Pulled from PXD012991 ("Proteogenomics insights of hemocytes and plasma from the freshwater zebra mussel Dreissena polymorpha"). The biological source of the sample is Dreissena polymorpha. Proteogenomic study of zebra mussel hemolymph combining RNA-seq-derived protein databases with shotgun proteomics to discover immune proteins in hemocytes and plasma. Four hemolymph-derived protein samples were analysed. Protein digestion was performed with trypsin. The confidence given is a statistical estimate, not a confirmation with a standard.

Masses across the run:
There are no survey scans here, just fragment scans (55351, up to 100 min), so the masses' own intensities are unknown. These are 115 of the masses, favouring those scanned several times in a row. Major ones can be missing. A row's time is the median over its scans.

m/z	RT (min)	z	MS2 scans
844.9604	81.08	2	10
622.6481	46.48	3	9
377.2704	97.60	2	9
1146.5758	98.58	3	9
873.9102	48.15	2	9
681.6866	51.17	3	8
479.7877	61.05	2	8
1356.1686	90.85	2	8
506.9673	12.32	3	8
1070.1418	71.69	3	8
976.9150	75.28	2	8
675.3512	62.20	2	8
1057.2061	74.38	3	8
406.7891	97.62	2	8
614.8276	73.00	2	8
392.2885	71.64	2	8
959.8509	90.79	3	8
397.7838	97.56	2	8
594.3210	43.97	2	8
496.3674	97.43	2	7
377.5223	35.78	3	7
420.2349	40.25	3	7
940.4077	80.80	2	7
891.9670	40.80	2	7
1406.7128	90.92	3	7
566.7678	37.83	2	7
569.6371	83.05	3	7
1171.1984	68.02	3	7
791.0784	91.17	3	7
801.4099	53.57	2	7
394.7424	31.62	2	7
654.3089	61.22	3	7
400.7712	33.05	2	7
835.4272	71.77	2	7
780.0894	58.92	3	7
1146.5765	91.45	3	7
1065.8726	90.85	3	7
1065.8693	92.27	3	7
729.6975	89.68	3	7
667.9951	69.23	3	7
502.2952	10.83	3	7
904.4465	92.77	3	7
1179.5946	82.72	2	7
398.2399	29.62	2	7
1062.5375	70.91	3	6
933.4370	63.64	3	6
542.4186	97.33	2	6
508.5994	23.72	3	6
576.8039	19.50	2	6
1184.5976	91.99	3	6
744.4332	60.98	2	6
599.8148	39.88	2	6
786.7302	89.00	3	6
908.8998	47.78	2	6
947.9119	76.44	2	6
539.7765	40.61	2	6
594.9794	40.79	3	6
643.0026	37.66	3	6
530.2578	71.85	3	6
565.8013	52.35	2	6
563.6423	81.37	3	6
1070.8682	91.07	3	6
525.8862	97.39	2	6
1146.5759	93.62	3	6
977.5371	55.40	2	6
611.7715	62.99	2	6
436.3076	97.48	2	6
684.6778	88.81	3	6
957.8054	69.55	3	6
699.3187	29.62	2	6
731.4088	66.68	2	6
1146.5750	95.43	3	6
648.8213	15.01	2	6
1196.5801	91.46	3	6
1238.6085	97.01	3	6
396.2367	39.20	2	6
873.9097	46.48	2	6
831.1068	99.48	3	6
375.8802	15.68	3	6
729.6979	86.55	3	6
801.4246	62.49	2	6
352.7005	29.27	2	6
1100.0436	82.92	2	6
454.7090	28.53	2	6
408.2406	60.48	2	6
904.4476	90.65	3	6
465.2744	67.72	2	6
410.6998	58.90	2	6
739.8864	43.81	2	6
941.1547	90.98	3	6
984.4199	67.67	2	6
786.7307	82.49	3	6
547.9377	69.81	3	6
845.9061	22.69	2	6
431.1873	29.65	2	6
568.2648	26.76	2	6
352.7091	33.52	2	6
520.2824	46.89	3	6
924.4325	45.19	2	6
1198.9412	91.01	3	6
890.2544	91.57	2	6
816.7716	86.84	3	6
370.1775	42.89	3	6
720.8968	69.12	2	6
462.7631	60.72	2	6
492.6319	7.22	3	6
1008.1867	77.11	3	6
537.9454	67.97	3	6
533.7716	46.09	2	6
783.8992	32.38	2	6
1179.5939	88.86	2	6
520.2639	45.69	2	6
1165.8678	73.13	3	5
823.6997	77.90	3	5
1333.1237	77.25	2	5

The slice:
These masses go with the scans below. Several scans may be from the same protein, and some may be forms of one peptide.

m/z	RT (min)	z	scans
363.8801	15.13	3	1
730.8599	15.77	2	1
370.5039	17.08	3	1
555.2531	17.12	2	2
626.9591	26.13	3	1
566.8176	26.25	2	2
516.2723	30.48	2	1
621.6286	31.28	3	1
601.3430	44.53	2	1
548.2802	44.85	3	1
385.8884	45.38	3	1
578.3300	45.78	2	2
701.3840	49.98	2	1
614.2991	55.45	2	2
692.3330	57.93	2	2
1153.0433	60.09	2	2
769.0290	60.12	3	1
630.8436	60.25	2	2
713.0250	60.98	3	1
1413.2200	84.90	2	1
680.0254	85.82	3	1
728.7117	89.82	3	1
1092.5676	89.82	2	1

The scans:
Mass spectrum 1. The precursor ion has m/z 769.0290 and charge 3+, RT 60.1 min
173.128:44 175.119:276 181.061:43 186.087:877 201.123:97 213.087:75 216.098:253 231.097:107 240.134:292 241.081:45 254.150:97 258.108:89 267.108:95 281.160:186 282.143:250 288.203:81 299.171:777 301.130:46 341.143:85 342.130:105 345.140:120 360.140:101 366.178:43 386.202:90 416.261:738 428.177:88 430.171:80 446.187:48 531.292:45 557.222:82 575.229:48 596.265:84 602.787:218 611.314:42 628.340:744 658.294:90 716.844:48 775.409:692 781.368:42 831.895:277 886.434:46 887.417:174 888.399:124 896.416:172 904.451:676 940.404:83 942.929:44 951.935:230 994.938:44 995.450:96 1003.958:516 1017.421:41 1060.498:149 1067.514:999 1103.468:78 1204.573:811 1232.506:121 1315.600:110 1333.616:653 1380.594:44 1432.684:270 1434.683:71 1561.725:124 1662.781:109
Likeliest peptide: NALSQETEVEHYEFPDQIR, 99%
From: Ras-related protein Rab-7a (DPMN_118695, A0A9D4GKL0)
Peak labels: LS-CO internal 173.13, y1 175.12, b2 186.09, LS internal 201.12, PD internal 213.09, SQ internal 216.10, ET internal 231.10, QE internal 258.11, EH internal 267.11, b3-H2O 281.16, b3-NH3 282.14, y2 288.20, b3 299.17, HY internal 301.13, PDQ internal 341.14, ETE-H2O internal 342.13, SQE internal 345.14, ETE internal 360.14, VEH internal 366.18, b4 386.20, y3 416.26, EHY internal 430.17, SQET internal 446.19, y4 531.29, y9++ 602.79, y5-NH3 611.31, y5 628.34, y11++ 716.84, y6 775.41, y12++ 781.37, y13++ 831.90, y7-H2O 886.43, y7-NH3 887.42, y14++ 896.42, y7 904.45, y15-NH3++ 951.94, y16-NH3++ 995.45, y16++ 1003.96, y17++ 1060.50, y8 1067.51, y9 1204.57, y10-H2O 1315.60, y10 1333.62, y11 1432.68, y12 1561.73, y13 1662.78

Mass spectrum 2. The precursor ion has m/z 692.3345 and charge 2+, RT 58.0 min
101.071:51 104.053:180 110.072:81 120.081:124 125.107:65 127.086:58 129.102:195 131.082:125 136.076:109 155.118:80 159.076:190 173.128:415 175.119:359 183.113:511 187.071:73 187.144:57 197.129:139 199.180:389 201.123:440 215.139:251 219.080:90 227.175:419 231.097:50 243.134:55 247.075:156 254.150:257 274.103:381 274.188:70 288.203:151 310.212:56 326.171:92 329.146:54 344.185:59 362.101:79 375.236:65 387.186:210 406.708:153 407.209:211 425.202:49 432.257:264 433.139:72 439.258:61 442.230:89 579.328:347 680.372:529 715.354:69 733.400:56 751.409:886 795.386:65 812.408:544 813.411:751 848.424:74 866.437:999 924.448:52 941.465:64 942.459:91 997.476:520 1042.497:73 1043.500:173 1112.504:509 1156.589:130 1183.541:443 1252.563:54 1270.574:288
Likeliest peptide: unassigned

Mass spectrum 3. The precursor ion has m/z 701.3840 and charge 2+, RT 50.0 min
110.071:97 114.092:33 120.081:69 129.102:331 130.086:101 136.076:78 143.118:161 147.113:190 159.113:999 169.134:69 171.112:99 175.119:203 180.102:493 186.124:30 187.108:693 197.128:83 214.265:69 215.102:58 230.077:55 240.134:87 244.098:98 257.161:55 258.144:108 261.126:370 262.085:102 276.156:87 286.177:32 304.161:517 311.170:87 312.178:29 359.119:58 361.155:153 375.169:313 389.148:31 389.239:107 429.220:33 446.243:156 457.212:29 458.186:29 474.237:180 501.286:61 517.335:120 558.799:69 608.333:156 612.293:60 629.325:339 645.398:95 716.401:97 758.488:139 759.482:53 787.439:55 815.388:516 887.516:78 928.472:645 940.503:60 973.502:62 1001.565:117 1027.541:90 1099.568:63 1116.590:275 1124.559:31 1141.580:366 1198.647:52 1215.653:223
Likeliest peptide: unassigned

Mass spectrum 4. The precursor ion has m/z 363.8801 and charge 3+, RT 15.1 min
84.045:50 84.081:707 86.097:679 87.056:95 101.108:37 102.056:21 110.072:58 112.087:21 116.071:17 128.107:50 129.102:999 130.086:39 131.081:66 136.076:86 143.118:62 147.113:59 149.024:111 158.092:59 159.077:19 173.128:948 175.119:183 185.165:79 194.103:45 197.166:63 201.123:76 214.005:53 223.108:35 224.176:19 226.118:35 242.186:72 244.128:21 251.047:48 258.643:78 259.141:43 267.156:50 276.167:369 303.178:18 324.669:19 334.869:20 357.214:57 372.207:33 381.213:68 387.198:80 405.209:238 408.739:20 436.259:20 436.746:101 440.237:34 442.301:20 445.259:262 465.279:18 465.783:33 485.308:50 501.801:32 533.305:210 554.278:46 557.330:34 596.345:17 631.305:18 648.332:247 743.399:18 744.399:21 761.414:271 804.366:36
Likeliest peptide: SLKLDKETR, 99%
From: a variant or close relative of Dynamin N-terminal domain-containing protein (DPMN_169964, A0A9D4DVC2)
Peak labels: Imm-E-H2O 84.05, Imm-K-NH3 84.08, Imm-L/I 86.10, Imm-K 101.11, Imm-E 102.06, Imm-R-NH3 112.09, y1-NH3 158.09, a2 173.13, y1 175.12, y3-H2O++ 194.10, b2 201.12, LK internal 242.19, DK internal 244.13, y4-NH3++ 258.64, y2-NH3 259.14, y4++ 267.16, y2 276.17, y5++ 324.67, y8+++ 334.87, KLD internal 357.21, y6-H2O++ 372.21, y6++ 381.21, y3-H2O 387.20, y3 405.21, y7-NH3++ 436.75, b4 442.30, y7++ 445.26, KLDK internal 485.31, y8++ 501.80, y4 533.31, b5 557.33, y5-NH3 631.31, y5 648.33, y6-H2O 743.40, y6 761.41

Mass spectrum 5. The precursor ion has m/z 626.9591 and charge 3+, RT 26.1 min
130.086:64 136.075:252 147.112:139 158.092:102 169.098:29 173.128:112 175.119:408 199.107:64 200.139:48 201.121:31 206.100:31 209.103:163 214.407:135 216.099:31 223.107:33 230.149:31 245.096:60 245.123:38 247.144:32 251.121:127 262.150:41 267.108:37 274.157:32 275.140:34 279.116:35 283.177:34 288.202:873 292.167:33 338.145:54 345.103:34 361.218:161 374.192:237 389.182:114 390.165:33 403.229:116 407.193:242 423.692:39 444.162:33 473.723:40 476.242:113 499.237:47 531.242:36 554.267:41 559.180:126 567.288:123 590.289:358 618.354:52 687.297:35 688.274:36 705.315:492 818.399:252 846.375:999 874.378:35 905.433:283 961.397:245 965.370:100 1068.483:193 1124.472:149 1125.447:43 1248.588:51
Likeliest peptide: TKAHEPM[Oxidation]YSIDNDVSR, 99%
From: Dynamin N-terminal domain-containing protein (DPMN_169964, A0A9D4DVC2)
Peak labels: Imm-Y 136.08, y1-NH3 158.09, y1 175.12, b2 230.15, y2-NH3 245.12, y2 262.15, b5-H2O++ 275.14, b3-H2O 283.18, AHE internal 338.15, DND internal 345.10, y3 361.22, y4 476.24, b9++ 531.24, b5 567.29, y5 590.29, y6 705.32, y7 818.40, y8 905.43, y11-CH4SO 1248.59

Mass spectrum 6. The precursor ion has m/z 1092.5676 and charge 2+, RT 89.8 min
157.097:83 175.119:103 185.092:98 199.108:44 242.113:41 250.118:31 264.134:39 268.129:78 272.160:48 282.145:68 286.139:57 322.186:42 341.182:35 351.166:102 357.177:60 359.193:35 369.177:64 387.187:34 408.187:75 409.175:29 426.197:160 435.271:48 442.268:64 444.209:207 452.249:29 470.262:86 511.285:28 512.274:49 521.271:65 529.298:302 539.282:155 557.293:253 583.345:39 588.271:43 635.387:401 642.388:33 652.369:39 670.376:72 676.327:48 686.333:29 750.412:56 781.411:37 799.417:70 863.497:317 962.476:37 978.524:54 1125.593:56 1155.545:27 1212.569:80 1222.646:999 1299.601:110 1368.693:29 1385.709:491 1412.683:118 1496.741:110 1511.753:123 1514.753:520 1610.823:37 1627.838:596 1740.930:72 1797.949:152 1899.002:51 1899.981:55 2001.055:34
Likeliest peptide: SPTTGIIEYPFDLDSIIFR, 99%
From: Guanine nucleotide-binding protein subunit alpha (DPMN_029483, A0A9D4LWJ1)
Peak labels: a2 157.10, y1 175.12, b2 185.09, PT internal 199.11, b3-H2O 268.13, TGI internal 272.16, b3 286.14, y2 322.19, PTTG internal 357.18, a4 359.19, b4-H2O 369.18, b4 387.19, b5-H2O 426.20, y3 435.27, b5 444.21, PTTGI internal 470.26, a6 529.30, b6-H2O 539.28, b6 557.29, PTTGII internal 583.35, PFDLD internal 588.27, y5 635.39, b7-H2O 652.37, b7 670.38, y6 750.41, b8-H2O 781.41, b8 799.42, y7 863.50, b9 962.48, y8 978.52, y9 1125.59, y10 1222.65, y11-NH3 1368.69, y11 1385.71, y12-H2O 1496.74, y12 1514.75, y13-NH3 1610.82, y13 1627.84, y14 1740.93, y15 1797.95, y16 1899.00

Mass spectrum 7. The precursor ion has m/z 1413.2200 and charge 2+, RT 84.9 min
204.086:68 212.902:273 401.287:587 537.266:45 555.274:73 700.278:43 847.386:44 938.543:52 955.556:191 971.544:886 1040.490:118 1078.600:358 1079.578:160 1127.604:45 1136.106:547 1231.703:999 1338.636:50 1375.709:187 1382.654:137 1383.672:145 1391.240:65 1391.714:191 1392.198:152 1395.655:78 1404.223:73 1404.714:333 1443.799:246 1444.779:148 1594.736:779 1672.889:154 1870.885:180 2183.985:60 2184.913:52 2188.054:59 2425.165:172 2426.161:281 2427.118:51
Likeliest peptide: YYLDDVDRITQPDYLPTLQDILR, 90%
From: Guanine nucleotide-binding protein subunit alpha (DPMN_029483, A0A9D4LWJ1)
Peak labels: y3 401.29, PTLQD internal 555.27, y8-NH3 938.54, y8 955.56, y16++ 971.54, y18++ 1078.60, y19-NH3++ 1127.60, y19++ 1136.11, y10 1231.70, b11 1382.65, precursor-H2O++ 1404.22, precursor-NH3++ 1404.71, y12 1443.80, b13 1594.74, y14 1672.89, b15 1870.89, b20 2425.17, b20 iso1 2426.16

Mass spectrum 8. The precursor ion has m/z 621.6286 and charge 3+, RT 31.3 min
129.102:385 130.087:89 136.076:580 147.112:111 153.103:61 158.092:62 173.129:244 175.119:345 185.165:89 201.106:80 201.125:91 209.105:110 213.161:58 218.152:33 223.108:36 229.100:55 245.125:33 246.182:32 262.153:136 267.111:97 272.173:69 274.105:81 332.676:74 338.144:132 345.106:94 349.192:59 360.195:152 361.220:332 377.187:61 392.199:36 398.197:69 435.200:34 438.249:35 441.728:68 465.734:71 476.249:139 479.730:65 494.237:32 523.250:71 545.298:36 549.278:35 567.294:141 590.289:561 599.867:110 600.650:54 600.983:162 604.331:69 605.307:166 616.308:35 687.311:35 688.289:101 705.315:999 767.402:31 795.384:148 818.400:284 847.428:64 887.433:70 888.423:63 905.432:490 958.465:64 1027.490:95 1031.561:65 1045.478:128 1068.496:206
Relative to scan 5, this peptide measures about 15.99 Da lighter. The peaks in common include that scan's y1, y2, y3, y4, y5, y6, y7 and y8. Moved by the same mass, divided by the ion's charge: that scan's b9++ to 523.25.
Likeliest peptide: TKAHEPMYSIDNDVSR, 98%
From: Dynamin N-terminal domain-containing protein (DPMN_169964, A0A9D4DVC2)
Peak labels: Imm-Y 136.08, y1-NH3 158.09, SI-CO internal 173.13, y1 175.12, PM-CO internal 201.11, SI internal 201.13, AH internal 209.11, PM internal 229.10, y2-NH3 245.13, y2 262.15, HE internal 267.11, b6++ 332.68, AHE internal 338.14, DND internal 345.11, y3 361.22, b7++ 398.20, AHEP internal 435.20, b4 438.25, y4 476.25, b8++ 479.73, b9++ 523.25, b5-H2O 549.28, b5 567.29, y5 590.29, y6-H2O 687.31, y6-NH3 688.29, y6 705.32, b7 795.38, y7 818.40, y8-H2O 887.43, y8-NH3 888.42, y8 905.43, b9 1045.48, y9 1068.50

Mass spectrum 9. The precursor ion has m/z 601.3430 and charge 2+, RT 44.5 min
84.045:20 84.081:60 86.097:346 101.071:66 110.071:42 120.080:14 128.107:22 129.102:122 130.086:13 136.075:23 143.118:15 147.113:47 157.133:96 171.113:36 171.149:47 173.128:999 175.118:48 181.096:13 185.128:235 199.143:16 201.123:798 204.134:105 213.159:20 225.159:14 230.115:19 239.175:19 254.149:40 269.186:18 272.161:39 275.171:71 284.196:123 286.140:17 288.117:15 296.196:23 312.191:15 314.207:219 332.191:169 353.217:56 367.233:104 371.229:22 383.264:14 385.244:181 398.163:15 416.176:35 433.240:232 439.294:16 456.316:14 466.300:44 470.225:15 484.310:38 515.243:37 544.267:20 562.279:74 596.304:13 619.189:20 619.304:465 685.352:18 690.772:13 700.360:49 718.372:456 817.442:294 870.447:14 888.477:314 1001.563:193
Likeliest peptide: TVIAVVGETGAGK, 99%
From: Dynamin N-terminal domain-containing protein (DPMN_169964, A0A9D4DVC2)
Peak labels: Imm-E-H2O 84.05, Imm-K-NH3 84.08, Imm-L/I 86.10, y1-H2O 129.10, y1-NH3 130.09, AV-CO internal 143.12, y1 147.11, IA-CO internal 157.13, AV internal 171.11, VV-CO internal 171.15, a2 173.13, IA internal 185.13, VV internal 199.14, b2 201.12, y2 204.13, VI internal 213.16, TGA internal 230.12, y3 275.17, VIA internal 284.20, VGE internal 286.14, GET internal 288.12, b3-H2O 296.20, b3 314.21, y4 332.19, b4-H2O 367.23, VIAV internal 383.26, b4 385.24, y5 433.24, a5 456.32, b5-H2O 466.30, b5 484.31, y6-H2O 544.27, y6 562.28, y7 619.30, y8-H2O 700.36, y8 718.37, y9 817.44, y10 888.48, y11 1001.56

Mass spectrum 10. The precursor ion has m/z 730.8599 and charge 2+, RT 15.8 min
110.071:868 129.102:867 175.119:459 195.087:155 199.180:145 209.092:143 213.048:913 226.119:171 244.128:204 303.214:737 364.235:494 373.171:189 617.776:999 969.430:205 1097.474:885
Likeliest peptide: IIHGAGYSEDDKR, 90%
From: Guanine nucleotide-binding protein subunit alpha (DPMN_029483, A0A9D4LWJ1)
Peak labels: Imm-H 110.07, y1 175.12, HG internal 195.09, a2 199.18, DK internal 244.13, y2 303.21, b3 364.24, y11++ 617.78, y8 969.43

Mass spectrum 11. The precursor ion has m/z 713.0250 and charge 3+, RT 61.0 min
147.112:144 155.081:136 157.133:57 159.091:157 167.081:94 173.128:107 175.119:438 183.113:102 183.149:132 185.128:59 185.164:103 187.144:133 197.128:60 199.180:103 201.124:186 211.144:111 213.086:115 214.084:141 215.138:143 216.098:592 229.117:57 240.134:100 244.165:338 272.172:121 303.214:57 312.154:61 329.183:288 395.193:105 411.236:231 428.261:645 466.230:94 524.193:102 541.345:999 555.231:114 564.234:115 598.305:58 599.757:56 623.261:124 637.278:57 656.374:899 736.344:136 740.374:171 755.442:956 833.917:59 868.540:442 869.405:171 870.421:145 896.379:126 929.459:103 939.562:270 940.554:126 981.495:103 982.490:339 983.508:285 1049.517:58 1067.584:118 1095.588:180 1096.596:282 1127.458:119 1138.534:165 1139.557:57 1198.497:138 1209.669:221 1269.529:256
Likeliest peptide: none found

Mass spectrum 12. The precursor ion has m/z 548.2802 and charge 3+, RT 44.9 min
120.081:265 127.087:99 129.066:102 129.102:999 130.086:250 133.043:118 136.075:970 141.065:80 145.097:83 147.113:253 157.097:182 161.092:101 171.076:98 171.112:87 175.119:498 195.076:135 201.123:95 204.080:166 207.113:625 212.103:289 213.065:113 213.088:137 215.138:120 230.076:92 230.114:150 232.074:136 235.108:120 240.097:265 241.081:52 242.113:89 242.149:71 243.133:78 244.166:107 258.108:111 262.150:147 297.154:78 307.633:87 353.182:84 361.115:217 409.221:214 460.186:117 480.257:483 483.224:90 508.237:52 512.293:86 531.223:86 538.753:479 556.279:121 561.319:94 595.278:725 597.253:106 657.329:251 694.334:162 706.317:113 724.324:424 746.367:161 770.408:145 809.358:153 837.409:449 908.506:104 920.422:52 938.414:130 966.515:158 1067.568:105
Likeliest peptide: C[Carbamidomethyl]AEVATQLLTSANHK, 90%
From: Dynamin N-terminal domain-containing protein (DPMN_169964, A0A9D4DVC2)
Peak labels: y1-H2O 129.10, y1-NH3 130.09, a1 133.04, y1 147.11, a2 204.08, b2 232.07, b3 361.12, b4 460.19, b5 531.22, y5 556.28, y6 657.33, y7 770.41

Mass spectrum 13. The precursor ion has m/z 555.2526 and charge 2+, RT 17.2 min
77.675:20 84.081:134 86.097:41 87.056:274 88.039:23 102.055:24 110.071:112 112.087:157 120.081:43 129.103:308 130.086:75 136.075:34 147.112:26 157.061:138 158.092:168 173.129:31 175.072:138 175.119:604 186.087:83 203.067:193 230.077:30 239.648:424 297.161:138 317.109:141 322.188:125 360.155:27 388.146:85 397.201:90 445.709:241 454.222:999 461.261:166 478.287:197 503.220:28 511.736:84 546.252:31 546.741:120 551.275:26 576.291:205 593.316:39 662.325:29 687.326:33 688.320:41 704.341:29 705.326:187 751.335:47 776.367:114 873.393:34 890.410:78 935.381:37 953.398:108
Likeliest peptide: SDNAEDFRR, 99%
From: Dynamin N-terminal domain-containing protein (DPMN_169964, A0A9D4DVC2)
Peak labels: Imm-N 87.06, Imm-D 88.04, Imm-E 102.06, Imm-R-NH3 112.09, Imm-F 120.08, y1-NH3 158.09, a2 175.07, y1 175.12, NA internal 186.09, b2 203.07, DN internal 230.08, y4++ 297.16, b3 317.11, b4 388.15, y6++ 397.20, y7-NH3++ 445.71, y7++ 454.22, y3-NH3 461.26, y3 478.29, y8-NH3++ 503.22, y8++ 511.74, precursor-H2O++ 546.25, precursor-NH3++ 546.74, y4-NH3 576.29, y4 593.32, y5-H2O 704.34, y5-NH3 705.33, y6-NH3 776.37, y7-NH3 890.41, b8 935.38

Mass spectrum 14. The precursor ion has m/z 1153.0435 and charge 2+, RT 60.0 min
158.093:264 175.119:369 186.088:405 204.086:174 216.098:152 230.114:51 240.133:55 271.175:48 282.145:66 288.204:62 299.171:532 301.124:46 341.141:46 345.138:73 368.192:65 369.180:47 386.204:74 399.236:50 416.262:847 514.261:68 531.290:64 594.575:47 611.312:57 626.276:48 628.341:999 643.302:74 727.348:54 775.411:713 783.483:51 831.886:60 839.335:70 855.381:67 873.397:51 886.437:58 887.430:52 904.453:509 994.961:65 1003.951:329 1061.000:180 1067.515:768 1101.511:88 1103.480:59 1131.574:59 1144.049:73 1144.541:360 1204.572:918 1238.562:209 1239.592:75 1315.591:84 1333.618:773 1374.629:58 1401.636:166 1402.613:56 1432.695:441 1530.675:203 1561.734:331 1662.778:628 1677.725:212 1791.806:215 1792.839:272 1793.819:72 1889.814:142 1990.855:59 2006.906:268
The same neutral mass as scan 1, at another charge and at about the same time. The peaks in common include scan 1's y8, y9, y10, y11, y12, y13, y13++ and y16++.
Likeliest peptide: NALSQETEVEHYEFPDQIR, 99%
From: Ras-related protein Rab-7a (DPMN_118695, A0A9D4GKL0)
Peak labels: a2 158.09, y1 175.12, b2 186.09, SQ internal 216.10, a3 271.18, b3-NH3 282.15, y2 288.20, b3 299.17, SQE internal 345.14, b4-H2O 368.19, b4-NH3 369.18, b4 386.20, y3-NH3 399.24, y3 416.26, b5 514.26, y4 531.29, y5-NH3 611.31, b6-NH3 626.28, y5 628.34, b6 643.30, y6 775.41, y13++ 831.89, b8-H2O 855.38, b8 873.40, y7-H2O 886.44, y7-NH3 887.43, y7 904.45, y16-H2O++ 994.96, y16++ 1003.95, y8 1067.52, b10 1101.51, precursor-H2O++ 1144.05, precursor-NH3++ 1144.54, y9 1204.57, b11 1238.56, y10-H2O 1315.59, y10 1333.62, b12 1401.64, y11 1432.70, b13 1530.68, y12 1561.73, y13 1662.78, b14 1677.73, y14 1791.81, b16 1889.81, y16 2006.91

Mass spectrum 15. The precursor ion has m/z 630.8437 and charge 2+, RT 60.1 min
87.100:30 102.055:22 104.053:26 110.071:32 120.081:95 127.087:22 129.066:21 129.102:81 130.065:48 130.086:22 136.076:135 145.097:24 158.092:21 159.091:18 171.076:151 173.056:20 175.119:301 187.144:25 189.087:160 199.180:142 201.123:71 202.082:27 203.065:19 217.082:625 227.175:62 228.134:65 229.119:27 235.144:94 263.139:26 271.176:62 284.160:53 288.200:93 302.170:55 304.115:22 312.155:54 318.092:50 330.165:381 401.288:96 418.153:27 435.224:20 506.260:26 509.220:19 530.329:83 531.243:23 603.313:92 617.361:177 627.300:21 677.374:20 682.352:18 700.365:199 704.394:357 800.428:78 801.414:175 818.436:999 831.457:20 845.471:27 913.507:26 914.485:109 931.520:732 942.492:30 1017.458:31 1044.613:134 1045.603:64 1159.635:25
Likeliest peptide: TDILNSSEIIR, 99%
From: Dynamin N-terminal domain-containing protein (DPMN_169964, A0A9D4DVC2)
Peak labels: Imm-E 102.06, y1-NH3 158.09, y1 175.12, a2 189.09, IL-CO internal 199.18, DI-CO internal 201.12, NS internal 202.08, b2 217.08, IL internal 227.18, LN internal 228.13, DI internal 229.12, y2-NH3 271.18, y2 288.20, a3 302.17, SSE internal 304.12, b3-H2O 312.16, b3 330.17, y3 401.29, NSSE internal 418.15, y4 530.33, y5 617.36, b6-NH3 627.30, y6 704.39, y7-H2O 800.43, y7-NH3 801.41, y7 818.44, y8-H2O 913.51, y8 931.52, y9 1044.61, y10 1159.64

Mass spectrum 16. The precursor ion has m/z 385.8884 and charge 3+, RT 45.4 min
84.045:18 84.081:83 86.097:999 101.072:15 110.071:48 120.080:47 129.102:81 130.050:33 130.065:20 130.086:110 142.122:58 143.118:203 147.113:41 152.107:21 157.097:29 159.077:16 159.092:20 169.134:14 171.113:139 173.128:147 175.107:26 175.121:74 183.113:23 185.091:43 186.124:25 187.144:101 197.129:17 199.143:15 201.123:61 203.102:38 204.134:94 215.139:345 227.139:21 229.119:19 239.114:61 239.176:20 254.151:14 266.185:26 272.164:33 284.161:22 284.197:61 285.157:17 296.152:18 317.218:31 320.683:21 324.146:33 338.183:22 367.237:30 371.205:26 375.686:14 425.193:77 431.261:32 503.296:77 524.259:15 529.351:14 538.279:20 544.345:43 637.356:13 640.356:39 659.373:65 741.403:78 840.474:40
Likeliest peptide: ITTVTHWLGK, 99%
From: Dynamin N-terminal domain-containing protein (DPMN_169964, A0A9D4DVC2)
Peak labels: Imm-K-NH3 84.08, Imm-L/I 86.10, Imm-H 110.07, y1-H2O 129.10, y1-NH3 130.09, LG-CO internal 143.12, y1 147.11, Imm-W 159.09, LG internal 171.11, TV-CO internal 173.13, TT-CO internal 175.11, TV-H2O internal 183.11, TT-H2O internal 185.09, y2-H2O 186.12, a2 187.14, b2-H2O 197.13, TV internal 201.12, TT internal 203.10, y2 204.13, b2 215.14, TH internal 239.11, HW-CO internal 296.15, y3 317.22, y5++ 320.68, HW internal 324.15, VTH internal 338.18, y6++ 371.21, THW internal 425.19, y4 503.30, VTHW internal 524.26, THWL internal 538.28, y5 640.36, y6 741.40, y7 840.47

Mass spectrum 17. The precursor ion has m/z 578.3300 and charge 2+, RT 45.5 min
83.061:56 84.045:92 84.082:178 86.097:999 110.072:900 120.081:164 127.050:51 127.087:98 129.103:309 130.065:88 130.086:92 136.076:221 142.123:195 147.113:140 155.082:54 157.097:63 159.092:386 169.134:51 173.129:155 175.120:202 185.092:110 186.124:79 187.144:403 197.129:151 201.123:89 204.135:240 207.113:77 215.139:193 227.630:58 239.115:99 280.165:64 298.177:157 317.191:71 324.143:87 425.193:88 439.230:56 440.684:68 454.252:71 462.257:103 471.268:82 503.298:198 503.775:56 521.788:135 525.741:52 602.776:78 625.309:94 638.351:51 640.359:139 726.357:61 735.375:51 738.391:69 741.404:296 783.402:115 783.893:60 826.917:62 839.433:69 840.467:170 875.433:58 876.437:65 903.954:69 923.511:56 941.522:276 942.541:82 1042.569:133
The same neutral mass as scan 16, at another charge and at about the same time. The peaks in common include that scan's b2, y1, y2, y4, y5, y6 and y7.
Likeliest peptide: ITTVTHWLGK, 99%
From: Dynamin N-terminal domain-containing protein (DPMN_169964, A0A9D4DVC2)
Peak labels: Imm-K-NH3 84.08, Imm-L/I 86.10, Imm-H 110.07, y1-H2O 129.10, y1-NH3 130.09, y1 147.11, Imm-W 159.09, TV-CO internal 173.13, y2-H2O 186.12, a2 187.14, b2-H2O 197.13, TV internal 201.12, y2 204.14, b2 215.14, TH internal 239.12, b3-H2O 298.18, HW internal 324.14, THW internal 425.19, TVTH internal 439.23, y8-H2O++ 462.26, y8++ 471.27, y4 503.30, y9++ 521.79, y5 640.36, y6 741.40, y7 840.47, y8-H2O 923.51, y8 941.52, y9 1042.57

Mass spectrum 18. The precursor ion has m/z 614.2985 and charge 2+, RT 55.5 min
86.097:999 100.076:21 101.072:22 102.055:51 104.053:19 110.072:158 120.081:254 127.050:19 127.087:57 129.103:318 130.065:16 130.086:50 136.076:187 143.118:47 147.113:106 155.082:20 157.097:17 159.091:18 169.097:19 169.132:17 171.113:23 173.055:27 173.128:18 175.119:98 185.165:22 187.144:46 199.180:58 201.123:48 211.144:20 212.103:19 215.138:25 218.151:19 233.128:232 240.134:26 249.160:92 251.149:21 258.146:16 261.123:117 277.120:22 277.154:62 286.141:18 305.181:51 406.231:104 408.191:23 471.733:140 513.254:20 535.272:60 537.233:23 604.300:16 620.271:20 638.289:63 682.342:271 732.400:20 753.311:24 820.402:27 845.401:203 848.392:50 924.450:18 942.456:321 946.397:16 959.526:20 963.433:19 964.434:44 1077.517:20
Likeliest peptide: GDIPYFETSAK, 99%
From: Ras-related protein Rab-7a (DPMN_118695, A0A9D4GKL0)
Peak labels: Imm-L/I 86.10, Imm-E 102.06, Imm-F 120.08, y1-H2O 129.10, y1-NH3 130.09, Imm-Y 136.08, y1 147.11, b2 173.06, y2-NH3 201.12, IP internal 211.14, y2 218.15, PY-CO internal 233.13, a3 258.15, PY internal 261.12, FE internal 277.12, b3 286.14, y3 305.18, y4 406.23, PYF internal 408.19, y8++ 471.73, y5 535.27, PYFE internal 537.23, y6 682.34, y7 845.40, y8-H2O 924.45, y8 942.46

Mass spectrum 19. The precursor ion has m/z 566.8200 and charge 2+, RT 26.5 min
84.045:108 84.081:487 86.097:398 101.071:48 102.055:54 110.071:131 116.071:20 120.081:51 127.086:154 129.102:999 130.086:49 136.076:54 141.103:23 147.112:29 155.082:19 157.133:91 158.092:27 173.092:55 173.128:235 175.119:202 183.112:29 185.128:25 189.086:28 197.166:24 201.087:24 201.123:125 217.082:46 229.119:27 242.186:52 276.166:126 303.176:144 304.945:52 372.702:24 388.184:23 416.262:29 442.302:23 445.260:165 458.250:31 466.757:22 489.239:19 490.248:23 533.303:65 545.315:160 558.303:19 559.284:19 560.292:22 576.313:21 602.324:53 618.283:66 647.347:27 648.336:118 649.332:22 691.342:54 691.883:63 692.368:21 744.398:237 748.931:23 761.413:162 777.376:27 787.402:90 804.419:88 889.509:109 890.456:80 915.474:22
Compared with scan 4, the neutral mass is about 43.01 Da heavier. Shared peaks include that scan's b2, b4, y1 and y2. Shifted by that mass, divided by the ion's charge: scan 4's y4 to 576.31, y5 to 691.34, y6 to 804.42, y7++ to 466.76.
Likeliest peptide: SLKLDK[Carbamyl]ETR, 70%; SLK[Carbamyl]LDKETR, 5%; [Carbamyl]-SLKLDKETR, 5%; something unlisted, 20%
Same sequence; the site is what is uncertain.
From: a variant or close relative of Dynamin N-terminal domain-containing protein (DPMN_169964, A0A9D4DVC2)
Peak labels under the best match: Imm-E-H2O 84.05, Imm-K-NH3 84.08, Imm-L/I 86.10, Imm-E 102.06, y1-NH3 158.09, a2 173.13, y1 175.12, b2-H2O 183.11, b2 201.12, y2 276.17, y3-NH3 388.18, b4 442.30, y7-NH3++ 458.25, y7++ 466.76, precursor-NH3++ 558.30, y4-NH3 559.28, y4 576.31, y5 691.34, y6 804.42

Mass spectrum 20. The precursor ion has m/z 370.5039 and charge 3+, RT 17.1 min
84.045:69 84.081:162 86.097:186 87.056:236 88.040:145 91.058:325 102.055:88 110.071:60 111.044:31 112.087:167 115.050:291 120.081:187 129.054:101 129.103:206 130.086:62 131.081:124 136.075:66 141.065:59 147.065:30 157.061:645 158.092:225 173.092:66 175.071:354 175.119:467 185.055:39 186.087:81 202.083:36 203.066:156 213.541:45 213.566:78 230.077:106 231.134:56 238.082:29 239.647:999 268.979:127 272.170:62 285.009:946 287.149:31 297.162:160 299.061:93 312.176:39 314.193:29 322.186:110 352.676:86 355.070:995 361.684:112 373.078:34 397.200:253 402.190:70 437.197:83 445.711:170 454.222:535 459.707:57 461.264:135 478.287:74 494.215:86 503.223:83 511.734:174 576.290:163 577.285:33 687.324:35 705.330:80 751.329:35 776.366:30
The same neutral mass as scan 13, in a different charge state and at about the same time. Recurring here: that scan's b2, y1, y3, y4++, y6++, y7++ and y8++.
Likeliest peptide: SDNAEDFRR, 99%
From: Dynamin N-terminal domain-containing protein (DPMN_169964, A0A9D4DVC2)
Peak labels: Imm-E-H2O 84.05, Imm-N 87.06, Imm-D 88.04, Imm-E 102.06, Imm-R-NH3 112.09, Imm-F 120.08, y1-NH3 158.09, a2 175.07, y1 175.12, b2-H2O 185.06, NA internal 186.09, DN-CO internal 202.08, b2 203.07, DN internal 230.08, y3-NH3++ 231.13, y3++ 239.65, y4++ 297.16, y2-NH3 314.19, y5-H2O++ 352.68, y5++ 361.68, y6++ 397.20, y7-NH3++ 445.71, y7++ 454.22, y3-NH3 461.26, y3 478.29, y8-NH3++ 503.22, y8++ 511.73, y4-NH3 576.29, y5-NH3 705.33, y6-NH3 776.37

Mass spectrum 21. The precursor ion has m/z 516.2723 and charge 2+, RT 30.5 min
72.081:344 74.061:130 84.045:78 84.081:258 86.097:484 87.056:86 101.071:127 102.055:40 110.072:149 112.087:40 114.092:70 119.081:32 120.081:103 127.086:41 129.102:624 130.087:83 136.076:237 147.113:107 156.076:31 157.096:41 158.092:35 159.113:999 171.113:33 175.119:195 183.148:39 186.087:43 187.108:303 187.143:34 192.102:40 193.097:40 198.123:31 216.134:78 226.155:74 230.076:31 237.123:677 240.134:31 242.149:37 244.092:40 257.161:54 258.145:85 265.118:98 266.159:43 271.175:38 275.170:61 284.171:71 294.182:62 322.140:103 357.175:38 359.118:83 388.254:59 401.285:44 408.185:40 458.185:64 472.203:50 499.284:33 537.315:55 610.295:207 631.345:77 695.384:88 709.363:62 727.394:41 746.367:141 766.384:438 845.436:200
Likeliest peptide: SVVDNELQK, 99%
From: Dynamin N-terminal domain-containing protein (DPMN_169964, A0A9D4DVC2)
Peak labels: Imm-V 72.08, Imm-E-H2O 84.05, Imm-K-NH3 84.08, Imm-L/I 86.10, Imm-N 87.06, Imm-Q 101.07, Imm-E 102.06, y1-H2O 129.10, y1-NH3 130.09, y1 147.11, a2 159.11, b2 187.11, y2-H2O 257.16, y2-NH3 258.15, y2 275.17, NEL internal 357.18, DNE internal 359.12, y3 388.25, VDNE internal 458.19, DNEL internal 472.20, y4-H2O 499.28, y5 631.35, y6 746.37, y7 845.44
Likely co-fragmented peptide: TYGVGQYSR [z=2] - y1 175.12, b2 265.12, b3 322.14, y5 610.30, y6 709.36, y7 766.38

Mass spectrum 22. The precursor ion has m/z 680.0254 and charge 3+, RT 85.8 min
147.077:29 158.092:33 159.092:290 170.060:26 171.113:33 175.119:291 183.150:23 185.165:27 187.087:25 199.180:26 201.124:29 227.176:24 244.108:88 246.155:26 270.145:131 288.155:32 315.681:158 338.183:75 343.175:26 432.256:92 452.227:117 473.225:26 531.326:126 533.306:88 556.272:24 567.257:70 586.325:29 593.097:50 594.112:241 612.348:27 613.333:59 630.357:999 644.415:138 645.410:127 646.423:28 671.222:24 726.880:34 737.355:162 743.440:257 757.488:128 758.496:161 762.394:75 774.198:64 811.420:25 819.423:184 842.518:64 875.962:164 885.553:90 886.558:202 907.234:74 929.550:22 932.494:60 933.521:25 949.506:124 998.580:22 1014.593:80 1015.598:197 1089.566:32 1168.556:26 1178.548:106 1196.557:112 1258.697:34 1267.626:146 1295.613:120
Likeliest peptide: SSLLNALLDC[Carbamidomethyl]SVLPTSGIR + a sodium ion in place of a proton (+21.982 Da) (site open), 90%
From: Dynamin N-terminal domain-containing protein (DPMN_169964, A0A9D4DVC2)
Peak labels: a2 147.08, y1-NH3 158.09, GI internal 171.11, y1 175.12, LL-CO internal 199.18, SL internal 201.12, LL internal 227.18, b3-H2O 270.15, b3 288.16, y6++ 315.68, y4 432.26, y5 533.31, b6 586.33, y6-H2O 612.35, y6-NH3 613.33, y6 630.36, y13++ 726.88, y7 743.44, y14++ 762.39, y15++ 819.42, y8 842.52, y16++ 875.96, y9 929.55, y17++ 932.49, b9 949.51, y10 1089.57, b11-H2O 1178.55, b11 1196.56, a12 1267.63, b12 1295.61

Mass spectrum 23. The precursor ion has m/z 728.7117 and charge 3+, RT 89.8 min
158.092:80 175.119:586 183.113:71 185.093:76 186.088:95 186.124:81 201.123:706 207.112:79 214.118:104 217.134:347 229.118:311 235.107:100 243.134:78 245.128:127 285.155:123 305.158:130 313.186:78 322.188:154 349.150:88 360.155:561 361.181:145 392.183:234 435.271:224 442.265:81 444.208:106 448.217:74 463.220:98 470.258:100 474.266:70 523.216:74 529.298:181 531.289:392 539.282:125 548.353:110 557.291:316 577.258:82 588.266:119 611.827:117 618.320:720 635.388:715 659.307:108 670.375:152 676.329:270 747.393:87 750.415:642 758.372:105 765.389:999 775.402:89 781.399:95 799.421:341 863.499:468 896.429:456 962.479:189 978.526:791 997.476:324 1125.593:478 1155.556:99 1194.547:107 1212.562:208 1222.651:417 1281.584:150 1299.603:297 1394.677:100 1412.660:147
Same neutral mass as scan 6, at another charge and at about the same time. Shared peaks include scan 6's y2, y3, y5, y6, y7, y8, y9 and y10.
Likeliest peptide: SPTTGIIEYPFDLDSIIFR, 99%
From: Guanine nucleotide-binding protein subunit alpha (DPMN_029483, A0A9D4LWJ1)
Peak labels: y1-NH3 158.09, y1 175.12, SI-H2O internal 183.11, b2 185.09, SI internal 201.12, PF-CO internal 217.13, IE internal 243.13, PF internal 245.13, y2-NH3 305.16, y2 322.19, PFD internal 360.16, y3 435.27, b5 444.21, PTTGI internal 470.26, YPFD internal 523.22, a6 529.30, b6-H2O 539.28, y4 548.35, b6 557.29, PFDLD internal 588.27, y10++ 611.83, y5 635.39, b7 670.38, y6 750.42, b8 799.42, y7 863.50, b9 962.48, y8 978.53, y9 1125.59, y10 1222.65
Likely co-fragmented peptide: DLYANVVLSGGTTMFSGIADR [z=3] - b2 229.12, y3 361.18, b3 392.18, b4 463.22, y4 474.27, y5 531.29, b5 577.26, y6 618.32, b6 676.33, y7 765.39, b7 775.40, y8 896.43, y9 997.48, y12 1212.56, y13 1299.60

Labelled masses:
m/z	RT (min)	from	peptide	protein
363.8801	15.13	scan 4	SLKLDKETR	a variant or close relative of Dynamin N-terminal domain-containing protein (A0A9D4DVC2)
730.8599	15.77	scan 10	IIHGAGYSEDDKR	Guanine nucleotide-binding protein subunit alpha (A0A9D4LWJ1)
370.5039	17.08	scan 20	SDNAEDFRR	Dynamin N-terminal domain-containing protein (A0A9D4DVC2)
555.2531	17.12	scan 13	SDNAEDFRR	Dynamin N-terminal domain-containing protein (A0A9D4DVC2)
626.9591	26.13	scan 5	TKAHEPM[Oxidation]YSIDNDVSR	Dynamin N-terminal domain-containing protein (A0A9D4DVC2)
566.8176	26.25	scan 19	SLKLDK[Carbamyl]ETR (site uncertain)	a variant or close relative of Dynamin N-terminal domain-containing protein (A0A9D4DVC2)
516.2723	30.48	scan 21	SVVDNELQK	Dynamin N-terminal domain-containing protein (A0A9D4DVC2)
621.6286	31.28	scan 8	TKAHEPMYSIDNDVSR	Dynamin N-terminal domain-containing protein (A0A9D4DVC2)
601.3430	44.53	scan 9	TVIAVVGETGAGK	Dynamin N-terminal domain-containing protein (A0A9D4DVC2)
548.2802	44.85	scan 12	C[Carbamidomethyl]AEVATQLLTSANHK	Dynamin N-terminal domain-containing protein (A0A9D4DVC2)
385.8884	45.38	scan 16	ITTVTHWLGK	Dynamin N-terminal domain-containing protein (A0A9D4DVC2)
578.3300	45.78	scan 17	ITTVTHWLGK	Dynamin N-terminal domain-containing protein (A0A9D4DVC2)
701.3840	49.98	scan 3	unknown	-
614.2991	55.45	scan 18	GDIPYFETSAK	Ras-related protein Rab-7a (A0A9D4GKL0)
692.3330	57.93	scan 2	unknown	-
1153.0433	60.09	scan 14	NALSQETEVEHYEFPDQIR	Ras-related protein Rab-7a (A0A9D4GKL0)
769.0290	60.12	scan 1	NALSQETEVEHYEFPDQIR	Ras-related protein Rab-7a (A0A9D4GKL0)
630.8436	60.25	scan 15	TDILNSSEIIR	Dynamin N-terminal domain-containing protein (A0A9D4DVC2)
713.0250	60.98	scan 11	unknown	-
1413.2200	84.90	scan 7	YYLDDVDRITQPDYLPTLQDILR	Guanine nucleotide-binding protein subunit alpha (A0A9D4LWJ1)
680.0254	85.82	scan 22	SSLLNALLDC[Carbamidomethyl]SVLPTSGIR plus a sodium ion in place of a proton (+21.982 Da), site not determined	Dynamin N-terminal domain-containing protein (A0A9D4DVC2)
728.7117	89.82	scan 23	SPTTGIIEYPFDLDSIIFR	Guanine nucleotide-binding protein subunit alpha (A0A9D4LWJ1)
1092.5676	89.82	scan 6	SPTTGIIEYPFDLDSIIFR	Guanine nucleotide-binding protein subunit alpha (A0A9D4LWJ1)

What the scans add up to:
- Scans 1, 14 and 18: 2 peptides of Ras-related protein Rab-7a (DPMN_118695, A0A9D4GKL0). These scans cover residues 147-157 and 172-190 of its 205 residues.
- Scans 4, 5, 8, 9, 12, 13, 15, 16, 17, 19, 20, 21 and 22: 9 peptides of Dynamin N-terminal domain-containing protein (DPMN_169964, A0A9D4DVC2) or of its close relatives.
- Scans 6, 7, 10 and 23: 3 peptides of Guanine nucleotide-binding protein subunit alpha (DPMN_029483, A0A9D4LWJ1). These scans cover residues 55-67, 155-177 and 180-198 of its 355 residues.